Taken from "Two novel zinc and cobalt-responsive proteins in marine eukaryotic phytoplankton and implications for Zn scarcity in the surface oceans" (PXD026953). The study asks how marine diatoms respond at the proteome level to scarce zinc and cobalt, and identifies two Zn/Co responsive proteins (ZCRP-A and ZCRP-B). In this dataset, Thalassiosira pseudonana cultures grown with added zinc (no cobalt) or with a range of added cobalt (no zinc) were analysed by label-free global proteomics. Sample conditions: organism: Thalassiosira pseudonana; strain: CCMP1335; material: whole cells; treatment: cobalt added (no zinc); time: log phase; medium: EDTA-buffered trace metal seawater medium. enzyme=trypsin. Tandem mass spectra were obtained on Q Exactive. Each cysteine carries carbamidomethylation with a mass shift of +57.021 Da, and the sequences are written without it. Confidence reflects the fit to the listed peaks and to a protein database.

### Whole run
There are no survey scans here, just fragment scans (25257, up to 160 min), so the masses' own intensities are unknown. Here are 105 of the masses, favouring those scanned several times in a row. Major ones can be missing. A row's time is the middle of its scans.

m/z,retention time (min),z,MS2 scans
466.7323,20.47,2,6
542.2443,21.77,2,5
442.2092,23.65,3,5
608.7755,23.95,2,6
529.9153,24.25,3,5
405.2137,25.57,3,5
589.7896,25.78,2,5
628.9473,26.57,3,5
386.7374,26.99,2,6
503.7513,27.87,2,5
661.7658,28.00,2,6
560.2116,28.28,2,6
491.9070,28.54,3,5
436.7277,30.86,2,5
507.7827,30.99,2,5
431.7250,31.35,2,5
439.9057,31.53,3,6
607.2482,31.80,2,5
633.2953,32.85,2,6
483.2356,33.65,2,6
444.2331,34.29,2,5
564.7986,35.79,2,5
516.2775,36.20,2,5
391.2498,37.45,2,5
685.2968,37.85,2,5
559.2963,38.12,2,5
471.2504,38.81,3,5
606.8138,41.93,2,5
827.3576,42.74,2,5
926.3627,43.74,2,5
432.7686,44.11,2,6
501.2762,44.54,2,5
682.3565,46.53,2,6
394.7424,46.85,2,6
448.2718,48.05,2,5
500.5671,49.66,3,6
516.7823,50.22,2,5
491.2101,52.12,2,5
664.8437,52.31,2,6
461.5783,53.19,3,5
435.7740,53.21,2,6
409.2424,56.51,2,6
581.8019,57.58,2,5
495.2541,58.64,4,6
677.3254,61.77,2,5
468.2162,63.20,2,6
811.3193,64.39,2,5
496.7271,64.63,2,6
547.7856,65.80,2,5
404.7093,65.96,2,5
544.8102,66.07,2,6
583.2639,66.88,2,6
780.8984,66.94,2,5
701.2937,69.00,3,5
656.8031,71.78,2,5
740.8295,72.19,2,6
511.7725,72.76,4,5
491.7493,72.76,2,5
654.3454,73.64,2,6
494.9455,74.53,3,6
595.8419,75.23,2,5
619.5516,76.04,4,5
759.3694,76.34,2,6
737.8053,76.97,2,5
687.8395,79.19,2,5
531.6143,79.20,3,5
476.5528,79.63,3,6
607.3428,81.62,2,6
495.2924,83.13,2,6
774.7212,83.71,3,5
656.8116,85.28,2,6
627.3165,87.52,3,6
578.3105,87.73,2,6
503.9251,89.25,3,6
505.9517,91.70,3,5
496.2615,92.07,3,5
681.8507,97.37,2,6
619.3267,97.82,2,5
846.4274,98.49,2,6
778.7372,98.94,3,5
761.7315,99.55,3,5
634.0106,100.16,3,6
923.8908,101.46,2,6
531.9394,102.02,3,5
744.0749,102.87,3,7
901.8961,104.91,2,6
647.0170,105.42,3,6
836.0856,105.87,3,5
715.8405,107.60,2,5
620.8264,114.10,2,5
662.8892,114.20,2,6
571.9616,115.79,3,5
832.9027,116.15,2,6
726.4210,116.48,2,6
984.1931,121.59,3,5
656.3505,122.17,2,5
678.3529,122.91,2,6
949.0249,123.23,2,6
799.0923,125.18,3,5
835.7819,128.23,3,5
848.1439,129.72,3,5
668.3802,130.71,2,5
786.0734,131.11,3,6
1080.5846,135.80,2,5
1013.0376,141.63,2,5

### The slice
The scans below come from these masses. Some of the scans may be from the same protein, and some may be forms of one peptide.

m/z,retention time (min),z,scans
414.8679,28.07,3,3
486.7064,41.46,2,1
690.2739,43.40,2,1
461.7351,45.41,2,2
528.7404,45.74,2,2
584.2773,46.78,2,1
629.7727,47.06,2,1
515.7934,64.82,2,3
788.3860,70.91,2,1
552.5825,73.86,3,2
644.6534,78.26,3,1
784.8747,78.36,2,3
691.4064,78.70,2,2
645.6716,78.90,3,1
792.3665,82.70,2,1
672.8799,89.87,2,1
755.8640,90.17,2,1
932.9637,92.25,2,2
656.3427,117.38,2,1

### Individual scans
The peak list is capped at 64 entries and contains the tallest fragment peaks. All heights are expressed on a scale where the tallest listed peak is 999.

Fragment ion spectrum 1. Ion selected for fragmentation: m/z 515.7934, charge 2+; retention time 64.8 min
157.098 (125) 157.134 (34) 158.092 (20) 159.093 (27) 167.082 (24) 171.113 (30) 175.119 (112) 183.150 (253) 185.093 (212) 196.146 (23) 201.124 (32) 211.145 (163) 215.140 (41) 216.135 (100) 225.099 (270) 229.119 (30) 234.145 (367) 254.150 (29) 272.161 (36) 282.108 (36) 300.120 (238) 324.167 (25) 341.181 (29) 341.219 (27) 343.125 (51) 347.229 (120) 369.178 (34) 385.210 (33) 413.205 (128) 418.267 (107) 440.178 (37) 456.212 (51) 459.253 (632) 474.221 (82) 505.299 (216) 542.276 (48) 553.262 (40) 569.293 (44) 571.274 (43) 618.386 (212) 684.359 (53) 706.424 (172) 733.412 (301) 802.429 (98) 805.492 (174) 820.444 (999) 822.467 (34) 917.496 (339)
Top hit: LPSDLSALSK
Confidence: 0.99
Protein: L domain-like protein (THAPSDRAFT_268761, B8C088, Thalassiosira pseudonana)
Peak assignments: 820.444 is y8+, 459.253 is y9++, 234.145 is y2+, 917.496 is y9+, 733.412 is y7+, 183.150 is a2+, 300.120 is internal-PSD, 505.299 is y5+, 185.093 is internal-PS, 618.386 is y6+, 211.145 is b2+, 413.205 is b4+, 157.098 is internal-PS-CO, 347.229 is y3+, 418.267 is y4+, 216.135 is y2-H2O+, 802.429 is y8-H2O+, 684.359 is b7+, 571.274 is internal-PSDLSA, 272.161 is internal-LSA, 282.108 is internal-PSD-H2O, 385.210 is a4+, 201.124 is internal-LS, 229.119 is internal-DL, 254.150 is internal-LSA-H2O, 167.082 is internal-PS-H2O

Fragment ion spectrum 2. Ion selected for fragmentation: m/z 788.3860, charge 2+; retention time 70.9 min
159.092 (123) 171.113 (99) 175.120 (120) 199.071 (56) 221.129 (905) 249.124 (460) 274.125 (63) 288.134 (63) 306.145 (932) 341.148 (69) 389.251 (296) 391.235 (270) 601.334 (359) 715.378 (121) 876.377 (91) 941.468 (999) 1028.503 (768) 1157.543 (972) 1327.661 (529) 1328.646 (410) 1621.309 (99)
Top hit: TFGIESPENPDTIR
Confidence: 0.99
Protein: ATP-dependent zinc metalloprotease FtsH (ftsH, A0A8F0WFV0, Thalassiosira pseudonana)
Peak assignments: 941.468 is y8+, 1157.543 is y10+, 306.145 is b3+, 221.129 is a2+, 1028.503 is y9+, 1327.661 is y12+, 249.124 is b2+, 601.334 is y5+, 389.251 is y3+, 715.378 is y6+, 175.120 is y1+, 171.113 is internal-GI, 341.148 is internal-PEN, 288.134 is b3-H2O+

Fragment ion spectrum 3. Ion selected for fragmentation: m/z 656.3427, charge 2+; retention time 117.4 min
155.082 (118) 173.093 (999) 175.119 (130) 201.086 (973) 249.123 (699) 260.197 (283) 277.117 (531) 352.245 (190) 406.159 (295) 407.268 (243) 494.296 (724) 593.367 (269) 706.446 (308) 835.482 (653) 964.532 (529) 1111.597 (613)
Top hit: AEFEEIVSFLK
Confidence: 0.99
Protein: ATP-dependent zinc metalloprotease FtsH (ftsH, A0A8F0WFV0, Thalassiosira pseudonana)
Peak assignments: 173.093 is a2+, 201.086 is b2+, 494.296 is y4+, 249.123 is internal-EF-CO, 835.482 is y7+, 1111.597 is y9+, 277.117 is internal-EF, 964.532 is y8+, 706.446 is y6+, 406.159 is internal-EFE, 260.197 is y2+, 593.367 is y5+, 407.268 is y3+

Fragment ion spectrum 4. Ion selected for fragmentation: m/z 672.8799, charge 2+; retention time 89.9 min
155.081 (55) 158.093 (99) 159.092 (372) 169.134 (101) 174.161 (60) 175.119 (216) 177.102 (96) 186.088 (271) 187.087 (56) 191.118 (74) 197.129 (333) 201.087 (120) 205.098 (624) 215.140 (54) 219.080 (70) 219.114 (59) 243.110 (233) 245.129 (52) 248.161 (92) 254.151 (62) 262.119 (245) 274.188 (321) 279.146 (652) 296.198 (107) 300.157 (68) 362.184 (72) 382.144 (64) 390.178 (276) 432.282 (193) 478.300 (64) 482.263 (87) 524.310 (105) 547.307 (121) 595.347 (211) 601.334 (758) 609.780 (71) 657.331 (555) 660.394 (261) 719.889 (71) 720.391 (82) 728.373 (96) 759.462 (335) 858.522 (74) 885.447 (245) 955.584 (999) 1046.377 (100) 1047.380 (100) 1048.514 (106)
Top hit: FGGQPVVLDALTK
Confidence: 0.99
Protein: Mitochondrial carrier protein (THAPSDRAFT_31011, B8BQI9, Thalassiosira pseudonana)
Peak assignments: 955.584 is y9+, 205.098 is b2+, 759.462 is y7+, 390.178 is b4+, 660.394 is y6+, 262.119 is b3+, 243.110 is internal-GGQ, 595.347 is internal-PVVLDA, 432.282 is y4+, 547.307 is y5+, 296.198 is internal-PVV, 524.310 is internal-PVVLD, 177.102 is a2+, 248.161 is y2+, 362.184 is a4+, 300.157 is internal-LDA, 478.300 is y9++, 187.087 is b2-H2O+

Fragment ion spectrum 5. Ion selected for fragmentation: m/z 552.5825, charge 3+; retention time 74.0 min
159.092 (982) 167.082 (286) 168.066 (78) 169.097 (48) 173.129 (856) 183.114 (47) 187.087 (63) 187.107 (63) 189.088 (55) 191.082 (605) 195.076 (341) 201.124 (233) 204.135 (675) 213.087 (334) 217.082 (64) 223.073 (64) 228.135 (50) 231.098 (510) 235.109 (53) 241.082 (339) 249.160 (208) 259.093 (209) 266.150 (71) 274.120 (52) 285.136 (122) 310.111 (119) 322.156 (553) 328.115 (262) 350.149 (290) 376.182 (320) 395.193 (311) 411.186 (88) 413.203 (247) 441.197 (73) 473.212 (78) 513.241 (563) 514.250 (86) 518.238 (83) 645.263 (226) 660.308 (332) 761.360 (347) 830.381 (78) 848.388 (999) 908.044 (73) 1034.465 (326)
Top hit: EESLYWSTFHGDGK
Confidence: 0.99
Protein: Uncharacterized protein (THAPSDRAFT_25182, B8LCU9, Thalassiosira pseudonana)
Peak assignments: 848.388 is y8+, 159.092 is W immonium, 173.129 is internal-SL-CO, 204.135 is y2+, 513.241 is y5+, 322.156 is internal-YW-CO, 231.098 is a2+, 761.360 is y7+, 241.082 is b2-H2O+, 660.308 is y6+, 1034.465 is y9+, 376.182 is y4+, 350.149 is internal-YW, 328.115 is b3-H2O+, 201.124 is internal-SL, 259.093 is b2+, 285.136 is internal-FH, 310.111 is internal-HGD, 473.212 is internal-STFH, 830.381 is y8-H2O+, 441.197 is b4-H2O+, 217.082 is internal-ES, 187.107 is y2-NH3+, 189.088 is internal-ST, 274.120 is internal-WS, 183.114 is internal-SL-H2O

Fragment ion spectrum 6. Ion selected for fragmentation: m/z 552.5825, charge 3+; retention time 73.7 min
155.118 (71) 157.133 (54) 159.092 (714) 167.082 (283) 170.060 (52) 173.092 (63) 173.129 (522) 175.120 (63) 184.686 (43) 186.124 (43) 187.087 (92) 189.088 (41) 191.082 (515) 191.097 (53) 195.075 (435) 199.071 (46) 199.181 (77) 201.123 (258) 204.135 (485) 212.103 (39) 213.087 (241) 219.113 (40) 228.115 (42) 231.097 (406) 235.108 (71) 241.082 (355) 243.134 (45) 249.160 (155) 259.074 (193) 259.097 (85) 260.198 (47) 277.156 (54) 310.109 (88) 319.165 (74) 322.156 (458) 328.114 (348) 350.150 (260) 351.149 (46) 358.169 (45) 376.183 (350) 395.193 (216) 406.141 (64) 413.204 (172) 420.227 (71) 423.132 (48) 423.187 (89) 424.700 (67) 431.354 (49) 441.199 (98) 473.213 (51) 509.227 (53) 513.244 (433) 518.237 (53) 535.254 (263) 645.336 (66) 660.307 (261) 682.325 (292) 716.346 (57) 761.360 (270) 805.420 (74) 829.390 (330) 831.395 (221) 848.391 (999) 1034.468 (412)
The same precursor as scan 5 and at about the same time. The peaks in common include that scan's b2+, y2+, y4+, y5+, y6+, y7+, y8+ and y9+.
Top hit: EESLYWSTFHGDGK
Confidence: 0.99
Protein: Uncharacterized protein (THAPSDRAFT_25182, B8LCU9, Thalassiosira pseudonana)
Peak assignments: 848.391 is y8+, 159.092 is W immonium, 173.129 is internal-SL-CO, 204.135 is y2+, 322.156 is internal-YW-CO, 513.244 is y5+, 1034.468 is y9+, 231.097 is a2+, 241.082 is b2-H2O+, 376.183 is y4+, 328.114 is b3-H2O+, 761.360 is y7+, 660.307 is y6+, 350.150 is internal-YW, 201.123 is internal-SL, 249.160 is internal-LY-CO, 441.199 is b4-H2O+, 259.097 is b2+, 319.165 is y3+, 424.700 is y8++, 277.156 is internal-LY, 509.227 is y9-NH3++, 473.213 is internal-STFH, 358.169 is y4-H2O+, 186.124 is y2-H2O+, 189.088 is internal-ST

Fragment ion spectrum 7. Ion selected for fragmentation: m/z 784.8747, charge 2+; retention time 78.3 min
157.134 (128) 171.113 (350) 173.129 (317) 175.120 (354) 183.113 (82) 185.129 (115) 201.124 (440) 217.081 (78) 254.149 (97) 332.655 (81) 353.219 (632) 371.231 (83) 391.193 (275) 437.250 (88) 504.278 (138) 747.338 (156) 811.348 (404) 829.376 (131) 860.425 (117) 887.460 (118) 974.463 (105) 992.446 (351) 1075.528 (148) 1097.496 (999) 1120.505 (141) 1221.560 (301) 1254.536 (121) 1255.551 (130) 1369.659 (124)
Top hit: ALYTQYYNDVYR
Confidence: 0.99
Protein: Uncharacterized protein (THAPSDRAFT_2170, B8BTK7, Thalassiosira pseudonana)
Peak assignments: 175.120 is y1+, 992.446 is y7+, 1221.560 is y9+, 1120.505 is y8+, 829.376 is y6+, 157.134 is a2+, 185.129 is b2+, 437.250 is y3+

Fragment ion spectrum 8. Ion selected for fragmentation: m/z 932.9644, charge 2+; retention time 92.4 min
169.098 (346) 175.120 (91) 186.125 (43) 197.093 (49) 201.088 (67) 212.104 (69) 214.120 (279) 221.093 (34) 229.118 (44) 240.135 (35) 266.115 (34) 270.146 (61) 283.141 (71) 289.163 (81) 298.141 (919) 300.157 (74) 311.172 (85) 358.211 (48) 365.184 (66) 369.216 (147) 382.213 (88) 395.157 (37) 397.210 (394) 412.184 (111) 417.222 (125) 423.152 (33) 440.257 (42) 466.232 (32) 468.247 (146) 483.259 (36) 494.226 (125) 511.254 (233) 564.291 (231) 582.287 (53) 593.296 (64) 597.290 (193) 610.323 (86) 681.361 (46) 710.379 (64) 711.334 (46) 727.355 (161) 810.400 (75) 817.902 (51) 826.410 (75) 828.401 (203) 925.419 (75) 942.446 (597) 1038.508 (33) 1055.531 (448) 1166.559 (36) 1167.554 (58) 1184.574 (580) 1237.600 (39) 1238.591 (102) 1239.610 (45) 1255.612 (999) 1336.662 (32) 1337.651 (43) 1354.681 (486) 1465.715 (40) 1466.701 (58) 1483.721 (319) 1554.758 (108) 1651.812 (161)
Top hit: VNPAEVAEINTYFQNR
Confidence: 0.99
Protein: Uncharacterized protein (THAPSDRAFT_25182, B8LCU9, Thalassiosira pseudonana)
Peak assignments: 1255.612 is y10+, 298.141 is internal-PAE, 942.446 is y7+, 1184.574 is y9+, 1354.681 is y11+, 1055.531 is y8+, 397.210 is internal-PAEV, 169.098 is internal-PA, 1483.721 is y12+, 214.120 is b2+, 511.254 is b5+, 564.291 is y4+, 828.401 is y6+, 597.290 is internal-PAEVAE, 727.355 is y5+, 1651.812 is y14+, 468.247 is internal-PAEVA, 494.226 is b5-NH3+, 417.222 is y3+, 412.184 is internal-NPAE, 1554.758 is y13+, 1238.591 is y10-NH3+, 175.120 is y1+, 382.213 is b4+, 610.323 is b6+, 311.172 is b3+, 289.163 is y2+, 826.410 is y14++, 925.419 is y7-NH3+, 810.400 is b8+, 300.157 is internal-AEV, 283.141 is internal-NPA, 212.104 is internal-NP, 201.088 is internal-AE, 365.184 is b4-NH3+, 593.296 is b6-NH3+, 1466.701 is y12-NH3+, 1167.554 is y9-NH3+, 817.902 is y14-NH3++, 197.093 is b2-NH3+, 681.361 is b7+, 229.118 is internal-EV, 1337.651 is y11-NH3+, 186.125 is a2+, 1465.715 is y12-H2O+, 1237.600 is y10-H2O+, 483.259 is a5+, 1166.559 is y9-H2O+, 1038.508 is y8-NH3+, 1336.662 is y11-H2O+

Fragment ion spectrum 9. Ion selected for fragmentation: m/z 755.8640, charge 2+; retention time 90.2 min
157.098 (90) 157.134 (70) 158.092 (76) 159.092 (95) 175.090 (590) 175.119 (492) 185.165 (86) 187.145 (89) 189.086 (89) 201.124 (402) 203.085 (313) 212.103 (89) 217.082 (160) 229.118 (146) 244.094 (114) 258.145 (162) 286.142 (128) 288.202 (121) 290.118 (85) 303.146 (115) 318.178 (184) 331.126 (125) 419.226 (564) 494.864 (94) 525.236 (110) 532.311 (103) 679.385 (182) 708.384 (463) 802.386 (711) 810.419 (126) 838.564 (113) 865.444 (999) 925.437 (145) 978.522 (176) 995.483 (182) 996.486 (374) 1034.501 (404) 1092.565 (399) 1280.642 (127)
Top hit: MASENLGEFLTGNK
Confidence: 0.95
Protein: Transmembrane 9 superfamily member (THAPSDRAFT_268610, B8C116, Thalassiosira pseudonana)
Peak assignments: 865.444 is y8+, 175.090 is a2+, 419.226 is y4+, 1092.565 is y10+, 203.085 is b2+, 318.178 is y3+, 679.385 is y6+, 978.522 is y9+, 331.126 is internal-SEN, 532.311 is y5+, 290.118 is b3+

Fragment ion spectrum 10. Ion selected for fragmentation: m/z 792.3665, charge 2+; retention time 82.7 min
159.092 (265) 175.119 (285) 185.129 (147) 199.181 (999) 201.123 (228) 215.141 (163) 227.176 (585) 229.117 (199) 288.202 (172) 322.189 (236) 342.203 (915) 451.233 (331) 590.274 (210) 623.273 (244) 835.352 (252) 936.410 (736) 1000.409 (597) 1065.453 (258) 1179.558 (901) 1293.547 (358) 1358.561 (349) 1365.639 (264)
Top hit: LLDLETM[Oxidation]EGDEFR
Confidence: 0.99
Protein: ATP-dependent zinc metalloprotease FtsH (ftsH, A0A8F0WFV0, Thalassiosira pseudonana)
Peak assignments: 199.181 is a2+, 342.203 is b3+, 936.410 is y8-CH4SO+, 1000.409 is y8+, 227.176 is b2+, 451.233 is y3+, 175.119 is y1+, 1065.453 is y9-CH4SO+, 623.273 is y5+, 322.189 is y2+, 201.123 is internal-LD-CO, 229.117 is internal-LD

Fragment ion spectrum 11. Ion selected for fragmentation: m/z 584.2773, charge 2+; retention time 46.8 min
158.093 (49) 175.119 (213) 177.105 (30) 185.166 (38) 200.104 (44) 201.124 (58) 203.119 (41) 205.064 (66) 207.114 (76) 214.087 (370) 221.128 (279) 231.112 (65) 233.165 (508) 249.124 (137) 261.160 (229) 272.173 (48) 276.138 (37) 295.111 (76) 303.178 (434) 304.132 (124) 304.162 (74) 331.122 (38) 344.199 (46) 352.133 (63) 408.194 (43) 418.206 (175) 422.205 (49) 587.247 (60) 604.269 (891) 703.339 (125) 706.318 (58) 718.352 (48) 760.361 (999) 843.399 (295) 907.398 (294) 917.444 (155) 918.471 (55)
Top hit: IFM[Oxidation]GVGEDGAR
Confidence: 0.99
Protein: Mitochondrial carrier protein (THAPSDRAFT_31011, B8BQI9, Thalassiosira pseudonana)
Peak assignments: 760.361 is y8+, 604.269 is y6+, 233.165 is a2+, 303.178 is y3+, 843.399 is y9-CH4SO+, 907.398 is y9+, 261.160 is b2+, 175.119 is y1+, 418.206 is y4+, 703.339 is y7+, 304.132 is internal-M[Oxidation]GV, 295.111 is internal-FM[Oxidation], 205.064 is internal-M[Oxidation]G, 352.133 is internal-FM[Oxidation]G, 587.247 is y6-NH3+, 158.093 is y1-NH3+, 344.199 is b3-CH4SO+, 408.194 is b3+

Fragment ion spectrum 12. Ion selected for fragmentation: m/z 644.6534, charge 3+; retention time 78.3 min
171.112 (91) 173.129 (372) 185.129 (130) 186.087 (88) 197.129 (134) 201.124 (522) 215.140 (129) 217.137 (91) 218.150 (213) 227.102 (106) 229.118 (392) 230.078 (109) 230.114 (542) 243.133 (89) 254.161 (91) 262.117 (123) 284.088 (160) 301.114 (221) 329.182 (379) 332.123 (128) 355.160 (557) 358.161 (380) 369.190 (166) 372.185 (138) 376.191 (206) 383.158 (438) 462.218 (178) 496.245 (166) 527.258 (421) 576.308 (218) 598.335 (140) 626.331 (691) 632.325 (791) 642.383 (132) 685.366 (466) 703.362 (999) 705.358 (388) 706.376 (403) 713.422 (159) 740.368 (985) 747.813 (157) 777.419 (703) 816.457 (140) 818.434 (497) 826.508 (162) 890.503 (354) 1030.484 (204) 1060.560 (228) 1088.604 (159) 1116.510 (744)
Top hit: RPDTGVNFNDIAGIDEAK
Confidence: 0.99
Protein: ATP-dependent zinc metalloprotease FtsH (ftsH, A0A8F0WFV0, Thalassiosira pseudonana)
Peak assignments: 703.362 is y7+, 740.368 is b7+, 632.325 is y6+, 1116.510 is b10+, 626.331 is b6+, 201.124 is y2-NH3+, 527.258 is b5+, 229.118 is internal-DI, 358.161 is internal-IDE, 329.182 is y3-H2O+, 218.150 is y2+, 462.218 is y4+, 369.190 is b3+, 598.335 is a6+, 372.185 is internal-TGVN, 185.129 is internal-IA, 262.117 is internal-NF, 230.078 is internal-ND, 254.161 is b2+, 171.112 is internal-GI

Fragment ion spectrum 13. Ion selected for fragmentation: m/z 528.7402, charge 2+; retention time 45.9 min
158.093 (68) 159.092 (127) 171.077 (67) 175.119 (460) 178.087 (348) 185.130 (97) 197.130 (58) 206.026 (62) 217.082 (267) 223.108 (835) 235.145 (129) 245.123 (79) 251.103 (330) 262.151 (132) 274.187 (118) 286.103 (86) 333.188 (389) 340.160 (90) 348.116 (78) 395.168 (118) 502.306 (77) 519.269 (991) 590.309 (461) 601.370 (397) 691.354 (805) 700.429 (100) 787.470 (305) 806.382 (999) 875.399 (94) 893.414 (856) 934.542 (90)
Top hit: YSDTAWASR
Confidence: 0.99
Protein: Transmembrane 9 superfamily member (THAPSDRAFT_268610, B8C116, Thalassiosira pseudonana)
Peak assignments: 806.382 is y7+, 519.269 is y4+, 893.414 is y8+, 223.108 is a2+, 691.354 is y6+, 590.309 is y5+, 175.119 is y1+, 333.188 is y3+, 251.103 is b2+, 217.082 is internal-DT, 262.151 is y2+, 159.092 is W immonium, 875.399 is y8-H2O+, 245.123 is y2-NH3+, 348.116 is b3-H2O+, 158.093 is y1-NH3+

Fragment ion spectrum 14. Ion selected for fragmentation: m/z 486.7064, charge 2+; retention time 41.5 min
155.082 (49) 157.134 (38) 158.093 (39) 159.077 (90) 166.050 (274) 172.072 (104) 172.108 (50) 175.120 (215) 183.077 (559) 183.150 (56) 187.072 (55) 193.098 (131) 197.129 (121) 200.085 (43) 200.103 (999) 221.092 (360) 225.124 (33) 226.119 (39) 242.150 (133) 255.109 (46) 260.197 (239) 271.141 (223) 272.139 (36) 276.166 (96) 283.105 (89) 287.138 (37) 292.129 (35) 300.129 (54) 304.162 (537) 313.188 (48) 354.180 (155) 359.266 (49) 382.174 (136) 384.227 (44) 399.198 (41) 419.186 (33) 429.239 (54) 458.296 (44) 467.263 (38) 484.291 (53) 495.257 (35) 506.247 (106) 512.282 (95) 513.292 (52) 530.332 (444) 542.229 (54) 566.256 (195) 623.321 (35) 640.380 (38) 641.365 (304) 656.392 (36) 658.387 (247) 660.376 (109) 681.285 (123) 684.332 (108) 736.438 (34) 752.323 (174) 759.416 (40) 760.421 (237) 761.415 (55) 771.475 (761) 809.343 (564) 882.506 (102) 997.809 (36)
Top hit: YGADFDER
Confidence: 0.99
Protein: Mitochondrial carrier protein (THAPSDRAFT_31011, B8BQI9, Thalassiosira pseudonana)
Peak assignments: 809.343 is y7+, 304.162 is y2+, 221.092 is b2+, 175.120 is y1+, 566.256 is y4+, 752.323 is y6+, 193.098 is a2+, 681.285 is y5+, 158.093 is y1-NH3+, 287.138 is y2-NH3+, 292.129 is b3+, 419.186 is y3+

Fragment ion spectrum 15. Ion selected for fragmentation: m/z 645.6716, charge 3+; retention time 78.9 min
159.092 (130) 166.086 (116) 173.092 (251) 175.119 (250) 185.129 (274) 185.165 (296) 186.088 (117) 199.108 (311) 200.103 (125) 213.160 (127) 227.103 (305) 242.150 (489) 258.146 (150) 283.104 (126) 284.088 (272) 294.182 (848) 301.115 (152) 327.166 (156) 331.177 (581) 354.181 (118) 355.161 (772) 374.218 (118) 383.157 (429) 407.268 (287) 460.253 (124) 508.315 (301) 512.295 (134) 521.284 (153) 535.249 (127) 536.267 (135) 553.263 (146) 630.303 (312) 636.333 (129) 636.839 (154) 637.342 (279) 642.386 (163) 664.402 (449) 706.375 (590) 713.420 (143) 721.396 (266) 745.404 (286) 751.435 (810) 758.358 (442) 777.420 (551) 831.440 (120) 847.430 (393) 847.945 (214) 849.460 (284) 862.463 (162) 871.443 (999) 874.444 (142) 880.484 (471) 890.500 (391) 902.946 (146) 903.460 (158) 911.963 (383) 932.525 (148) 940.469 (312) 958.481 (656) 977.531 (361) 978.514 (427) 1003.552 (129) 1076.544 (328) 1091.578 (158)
Top hit: IQNRPFDSPESGVTIFK
Confidence: 0.99
Protein: Mitochondrial carrier protein (THAPSDRAFT_31011, B8BQI9, Thalassiosira pseudonana)
Peak assignments: 871.443 is b7+, 294.182 is y2+, 751.435 is y7+, 958.481 is b8+, 242.150 is b2+, 880.484 is y8+, 664.402 is y6+, 847.430 is y15++, 977.531 is y9+, 940.469 is b8-H2O+, 508.315 is y4+, 407.268 is y3+, 862.463 is y8-H2O+, 258.146 is internal-GVT, 902.946 is y16-NH3++, 512.295 is b4+

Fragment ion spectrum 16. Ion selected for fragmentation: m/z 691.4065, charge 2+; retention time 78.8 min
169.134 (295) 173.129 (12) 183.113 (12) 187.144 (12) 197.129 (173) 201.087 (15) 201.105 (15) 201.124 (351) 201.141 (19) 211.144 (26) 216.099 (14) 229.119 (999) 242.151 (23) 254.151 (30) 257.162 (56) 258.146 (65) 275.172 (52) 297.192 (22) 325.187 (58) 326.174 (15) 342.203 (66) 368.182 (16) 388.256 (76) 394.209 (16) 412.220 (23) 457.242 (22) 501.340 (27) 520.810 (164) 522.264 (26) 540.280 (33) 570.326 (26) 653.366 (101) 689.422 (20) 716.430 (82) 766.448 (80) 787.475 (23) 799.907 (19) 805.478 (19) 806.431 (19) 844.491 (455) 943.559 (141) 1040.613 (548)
Top hit: VEIPVGASQLIQK
Confidence: 0.99
Protein: ATP-dependent zinc metalloprotease FtsH (ftsH, A0A8F0WFV0, Thalassiosira pseudonana)
Peak assignments: 229.119 is b2+, 1040.613 is y10+, 844.491 is y8+, 201.124 is a2+, 169.134 is internal-PV-CO, 197.129 is internal-PV, 520.810 is y10++, 943.559 is y9+, 716.430 is y6+, 388.256 is y3+, 342.203 is b3+, 258.146 is y2-NH3+, 325.187 is internal-PVGA, 257.162 is y2-H2O+, 275.172 is y2+, 540.280 is internal-PVGASQ, 254.151 is internal-PVG, 501.340 is y4+, 211.144 is internal-IP, 242.151 is internal-QL, 787.475 is y7+, 412.220 is internal-PVGAS, 216.099 is internal-SQ

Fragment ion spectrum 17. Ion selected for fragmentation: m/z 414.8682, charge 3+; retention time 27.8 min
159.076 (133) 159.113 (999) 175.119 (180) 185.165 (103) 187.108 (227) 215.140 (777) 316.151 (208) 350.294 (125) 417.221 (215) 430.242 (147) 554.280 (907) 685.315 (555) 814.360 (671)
Top hit: LESVEMHQNR
Confidence: 0.99
Protein: L domain-like protein (THAPSDRAFT_268761, B8C088, Thalassiosira pseudonana)
Peak assignments: 159.113 is internal-SV-CO, 554.280 is y4+, 215.140 is a2+, 814.360 is y6+, 685.315 is y5+, 187.108 is internal-SV, 417.221 is y3+, 316.151 is internal-ESV, 175.119 is y1+

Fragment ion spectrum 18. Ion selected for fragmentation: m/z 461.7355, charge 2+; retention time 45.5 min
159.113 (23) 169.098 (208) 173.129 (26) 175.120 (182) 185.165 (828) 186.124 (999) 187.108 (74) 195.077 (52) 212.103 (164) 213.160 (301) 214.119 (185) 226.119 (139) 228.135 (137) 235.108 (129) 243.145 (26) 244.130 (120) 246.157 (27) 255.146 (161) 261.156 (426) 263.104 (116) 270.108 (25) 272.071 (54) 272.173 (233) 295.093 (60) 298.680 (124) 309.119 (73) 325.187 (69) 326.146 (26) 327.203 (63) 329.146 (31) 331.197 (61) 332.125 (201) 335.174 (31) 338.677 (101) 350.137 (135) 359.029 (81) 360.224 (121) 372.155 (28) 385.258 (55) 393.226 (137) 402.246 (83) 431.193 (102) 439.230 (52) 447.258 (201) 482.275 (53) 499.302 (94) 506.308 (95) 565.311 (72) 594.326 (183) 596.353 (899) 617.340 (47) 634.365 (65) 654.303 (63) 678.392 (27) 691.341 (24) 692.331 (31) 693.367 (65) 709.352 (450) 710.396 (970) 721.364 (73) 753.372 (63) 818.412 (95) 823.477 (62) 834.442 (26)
Top hit: NVDFSVNK
Confidence: 0.90
Protein: L domain-like protein (THAPSDRAFT_268761, B8C088, Thalassiosira pseudonana)
Peak assignments: 186.124 is a2+, 709.352 is y6+, 261.156 is y2+, 447.258 is y4+, 332.125 is internal-DFS-H2O, 214.119 is b2+, 594.326 is y5+, 350.137 is internal-DFS, 360.224 is y3+, 244.130 is y2-NH3+, 692.331 is y6-NH3+, 329.146 is b3+, 243.145 is y2-H2O+, 691.341 is y6-H2O+

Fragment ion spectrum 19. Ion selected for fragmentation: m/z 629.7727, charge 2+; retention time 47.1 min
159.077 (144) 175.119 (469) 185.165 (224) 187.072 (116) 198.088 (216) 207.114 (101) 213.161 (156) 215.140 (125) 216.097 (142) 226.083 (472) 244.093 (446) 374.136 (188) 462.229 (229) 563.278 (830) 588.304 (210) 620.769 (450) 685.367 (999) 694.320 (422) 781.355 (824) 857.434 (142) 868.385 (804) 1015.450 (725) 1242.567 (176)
Top hit: QDFSSMTSAER
Confidence: 0.99
Protein: Uncharacterized protein (THAPSDRAFT_20931, B8BRJ3, Thalassiosira pseudonana)
Peak assignments: 563.278 is y5+, 781.355 is y7+, 868.385 is y8+, 1015.450 is y9+, 226.083 is b2-H2O+, 175.119 is y1+, 620.769 is precursor-H2O++, 244.093 is b2+, 694.320 is y6+, 462.229 is y4+, 374.136 is b3-NH3+, 159.077 is internal-SA, 216.097 is a2+

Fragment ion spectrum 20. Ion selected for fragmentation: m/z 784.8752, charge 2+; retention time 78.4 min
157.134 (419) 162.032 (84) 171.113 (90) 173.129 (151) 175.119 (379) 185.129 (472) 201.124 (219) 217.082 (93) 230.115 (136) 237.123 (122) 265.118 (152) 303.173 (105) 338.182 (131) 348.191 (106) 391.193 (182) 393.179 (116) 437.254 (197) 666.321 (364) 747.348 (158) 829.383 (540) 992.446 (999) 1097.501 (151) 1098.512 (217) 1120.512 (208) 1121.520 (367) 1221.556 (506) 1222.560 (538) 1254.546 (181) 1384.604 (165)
The same precursor as scan 7 and at about the same time. Recurring here: that scan's b2+, y1+, y3+, y6+, y7+, y8+ and y9+.
Top hit: ALYTQYYNDVYR
Confidence: 0.99
Protein: Uncharacterized protein (THAPSDRAFT_2170, B8BTK7, Thalassiosira pseudonana)
Peak assignments: 992.446 is y7+, 829.383 is y6+, 1222.560 is y9+ isotope, 1221.556 is y9+, 185.129 is b2+, 157.134 is a2+, 175.119 is y1+, 666.321 is y5+, 1120.512 is y8+, 437.254 is y3+, 1384.604 is y10+, 265.118 is internal-YT, 230.115 is internal-TQ, 338.182 is y2+, 237.123 is internal-YT-CO, 393.179 is internal-YTQ, 348.191 is b3+

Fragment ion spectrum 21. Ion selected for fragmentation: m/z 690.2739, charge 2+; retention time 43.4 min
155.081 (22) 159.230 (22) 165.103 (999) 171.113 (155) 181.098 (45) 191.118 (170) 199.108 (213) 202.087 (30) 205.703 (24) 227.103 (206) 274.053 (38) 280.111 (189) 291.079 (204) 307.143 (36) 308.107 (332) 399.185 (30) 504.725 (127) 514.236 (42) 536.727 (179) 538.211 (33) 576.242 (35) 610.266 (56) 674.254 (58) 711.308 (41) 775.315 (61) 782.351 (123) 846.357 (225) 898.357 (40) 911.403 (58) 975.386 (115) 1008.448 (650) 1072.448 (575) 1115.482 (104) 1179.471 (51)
Top hit: FCPEATCM[Oxidation]GYK
Confidence: 0.99
Protein: Uncharacterized protein (THAPSDRAFT_20931, B8BRJ3, Thalassiosira pseudonana)
Peak assignments: 1008.448 is y9-CH4SO+, 1072.448 is y9+, 308.107 is b2+, 846.357 is y7+, 280.111 is a2+, 536.727 is y9++, 504.725 is y9-CH4SO++, 782.351 is y7-CH4SO+, 975.386 is y8+, 775.315 is y6+, 610.266 is y5-CH4SO+, 514.236 is y4+

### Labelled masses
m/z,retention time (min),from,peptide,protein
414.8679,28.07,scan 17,LESVEMHQNR,L domain-like protein (B8C088)
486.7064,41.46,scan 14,YGADFDER,Mitochondrial carrier protein (B8BQI9)
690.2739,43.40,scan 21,FCPEATCM[Oxidation]GYK,Uncharacterized protein (B8BRJ3)
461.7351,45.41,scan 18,NVDFSVNK,L domain-like protein (B8C088)
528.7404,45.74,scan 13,YSDTAWASR,Transmembrane 9 superfamily member (B8C116)
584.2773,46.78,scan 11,IFM[Oxidation]GVGEDGAR,Mitochondrial carrier protein (B8BQI9)
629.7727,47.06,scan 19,QDFSSMTSAER,Uncharacterized protein (B8BRJ3)
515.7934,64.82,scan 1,LPSDLSALSK,L domain-like protein (B8C088)
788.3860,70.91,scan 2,TFGIESPENPDTIR,ftsH
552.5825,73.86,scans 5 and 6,EESLYWSTFHGDGK,Uncharacterized protein (B8LCU9)
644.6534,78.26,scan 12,RPDTGVNFNDIAGIDEAK,ftsH
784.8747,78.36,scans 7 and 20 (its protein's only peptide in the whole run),ALYTQYYNDVYR,Uncharacterized protein (B8BTK7) (rests on one peptide)
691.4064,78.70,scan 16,VEIPVGASQLIQK,ftsH
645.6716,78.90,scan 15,IQNRPFDSPESGVTIFK,Mitochondrial carrier protein (B8BQI9)
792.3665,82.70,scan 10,LLDLETM[Oxidation]EGDEFR,ftsH
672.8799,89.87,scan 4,FGGQPVVLDALTK,Mitochondrial carrier protein (B8BQI9)
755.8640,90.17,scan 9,MASENLGEFLTGNK,Transmembrane 9 superfamily member (B8C116)
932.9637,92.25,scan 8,VNPAEVAEINTYFQNR,Uncharacterized protein (B8LCU9)
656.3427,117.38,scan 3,AEFEEIVSFLK,ftsH

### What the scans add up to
- Scans 1, 17 and 18: 3 peptides of L domain-like protein (THAPSDRAFT_268761, B8C088, Thalassiosira pseudonana). These scans cover residues 37-56 and 289-296 of its 560 residues.
- Scans 2, 3, 10, 12 and 16: 5 peptides of ATP-dependent zinc metalloprotease FtsH (ftsH, A0A8F0WFV0, Thalassiosira pseudonana). These scans cover residues 60-73, 131-143, 210-238 and 643-655 of its 677 residues.
- Scans 4, 11, 14 and 15: 4 peptides of Mitochondrial carrier protein (THAPSDRAFT_31011, B8BQI9, Thalassiosira pseudonana). These scans cover residues 84-96, 98-105, 190-200 and 231-247 of its 292 residues.
- Scans 5, 6 and 8: 2 peptides of Uncharacterized protein (THAPSDRAFT_25182, B8LCU9, Thalassiosira pseudonana). These scans cover residues 2-17 and 137-150 of its 154 residues.
- Scans 9 and 13: 2 peptides of Transmembrane 9 superfamily member (THAPSDRAFT_268610, B8C116, Thalassiosira pseudonana). These scans cover residues 73-86 and 259-267 of its 652 residues.
- Scans 19 and 21: 2 peptides of Uncharacterized protein (THAPSDRAFT_20931, B8BRJ3, Thalassiosira pseudonana). These scans cover residues 180-201 of its 631 residues.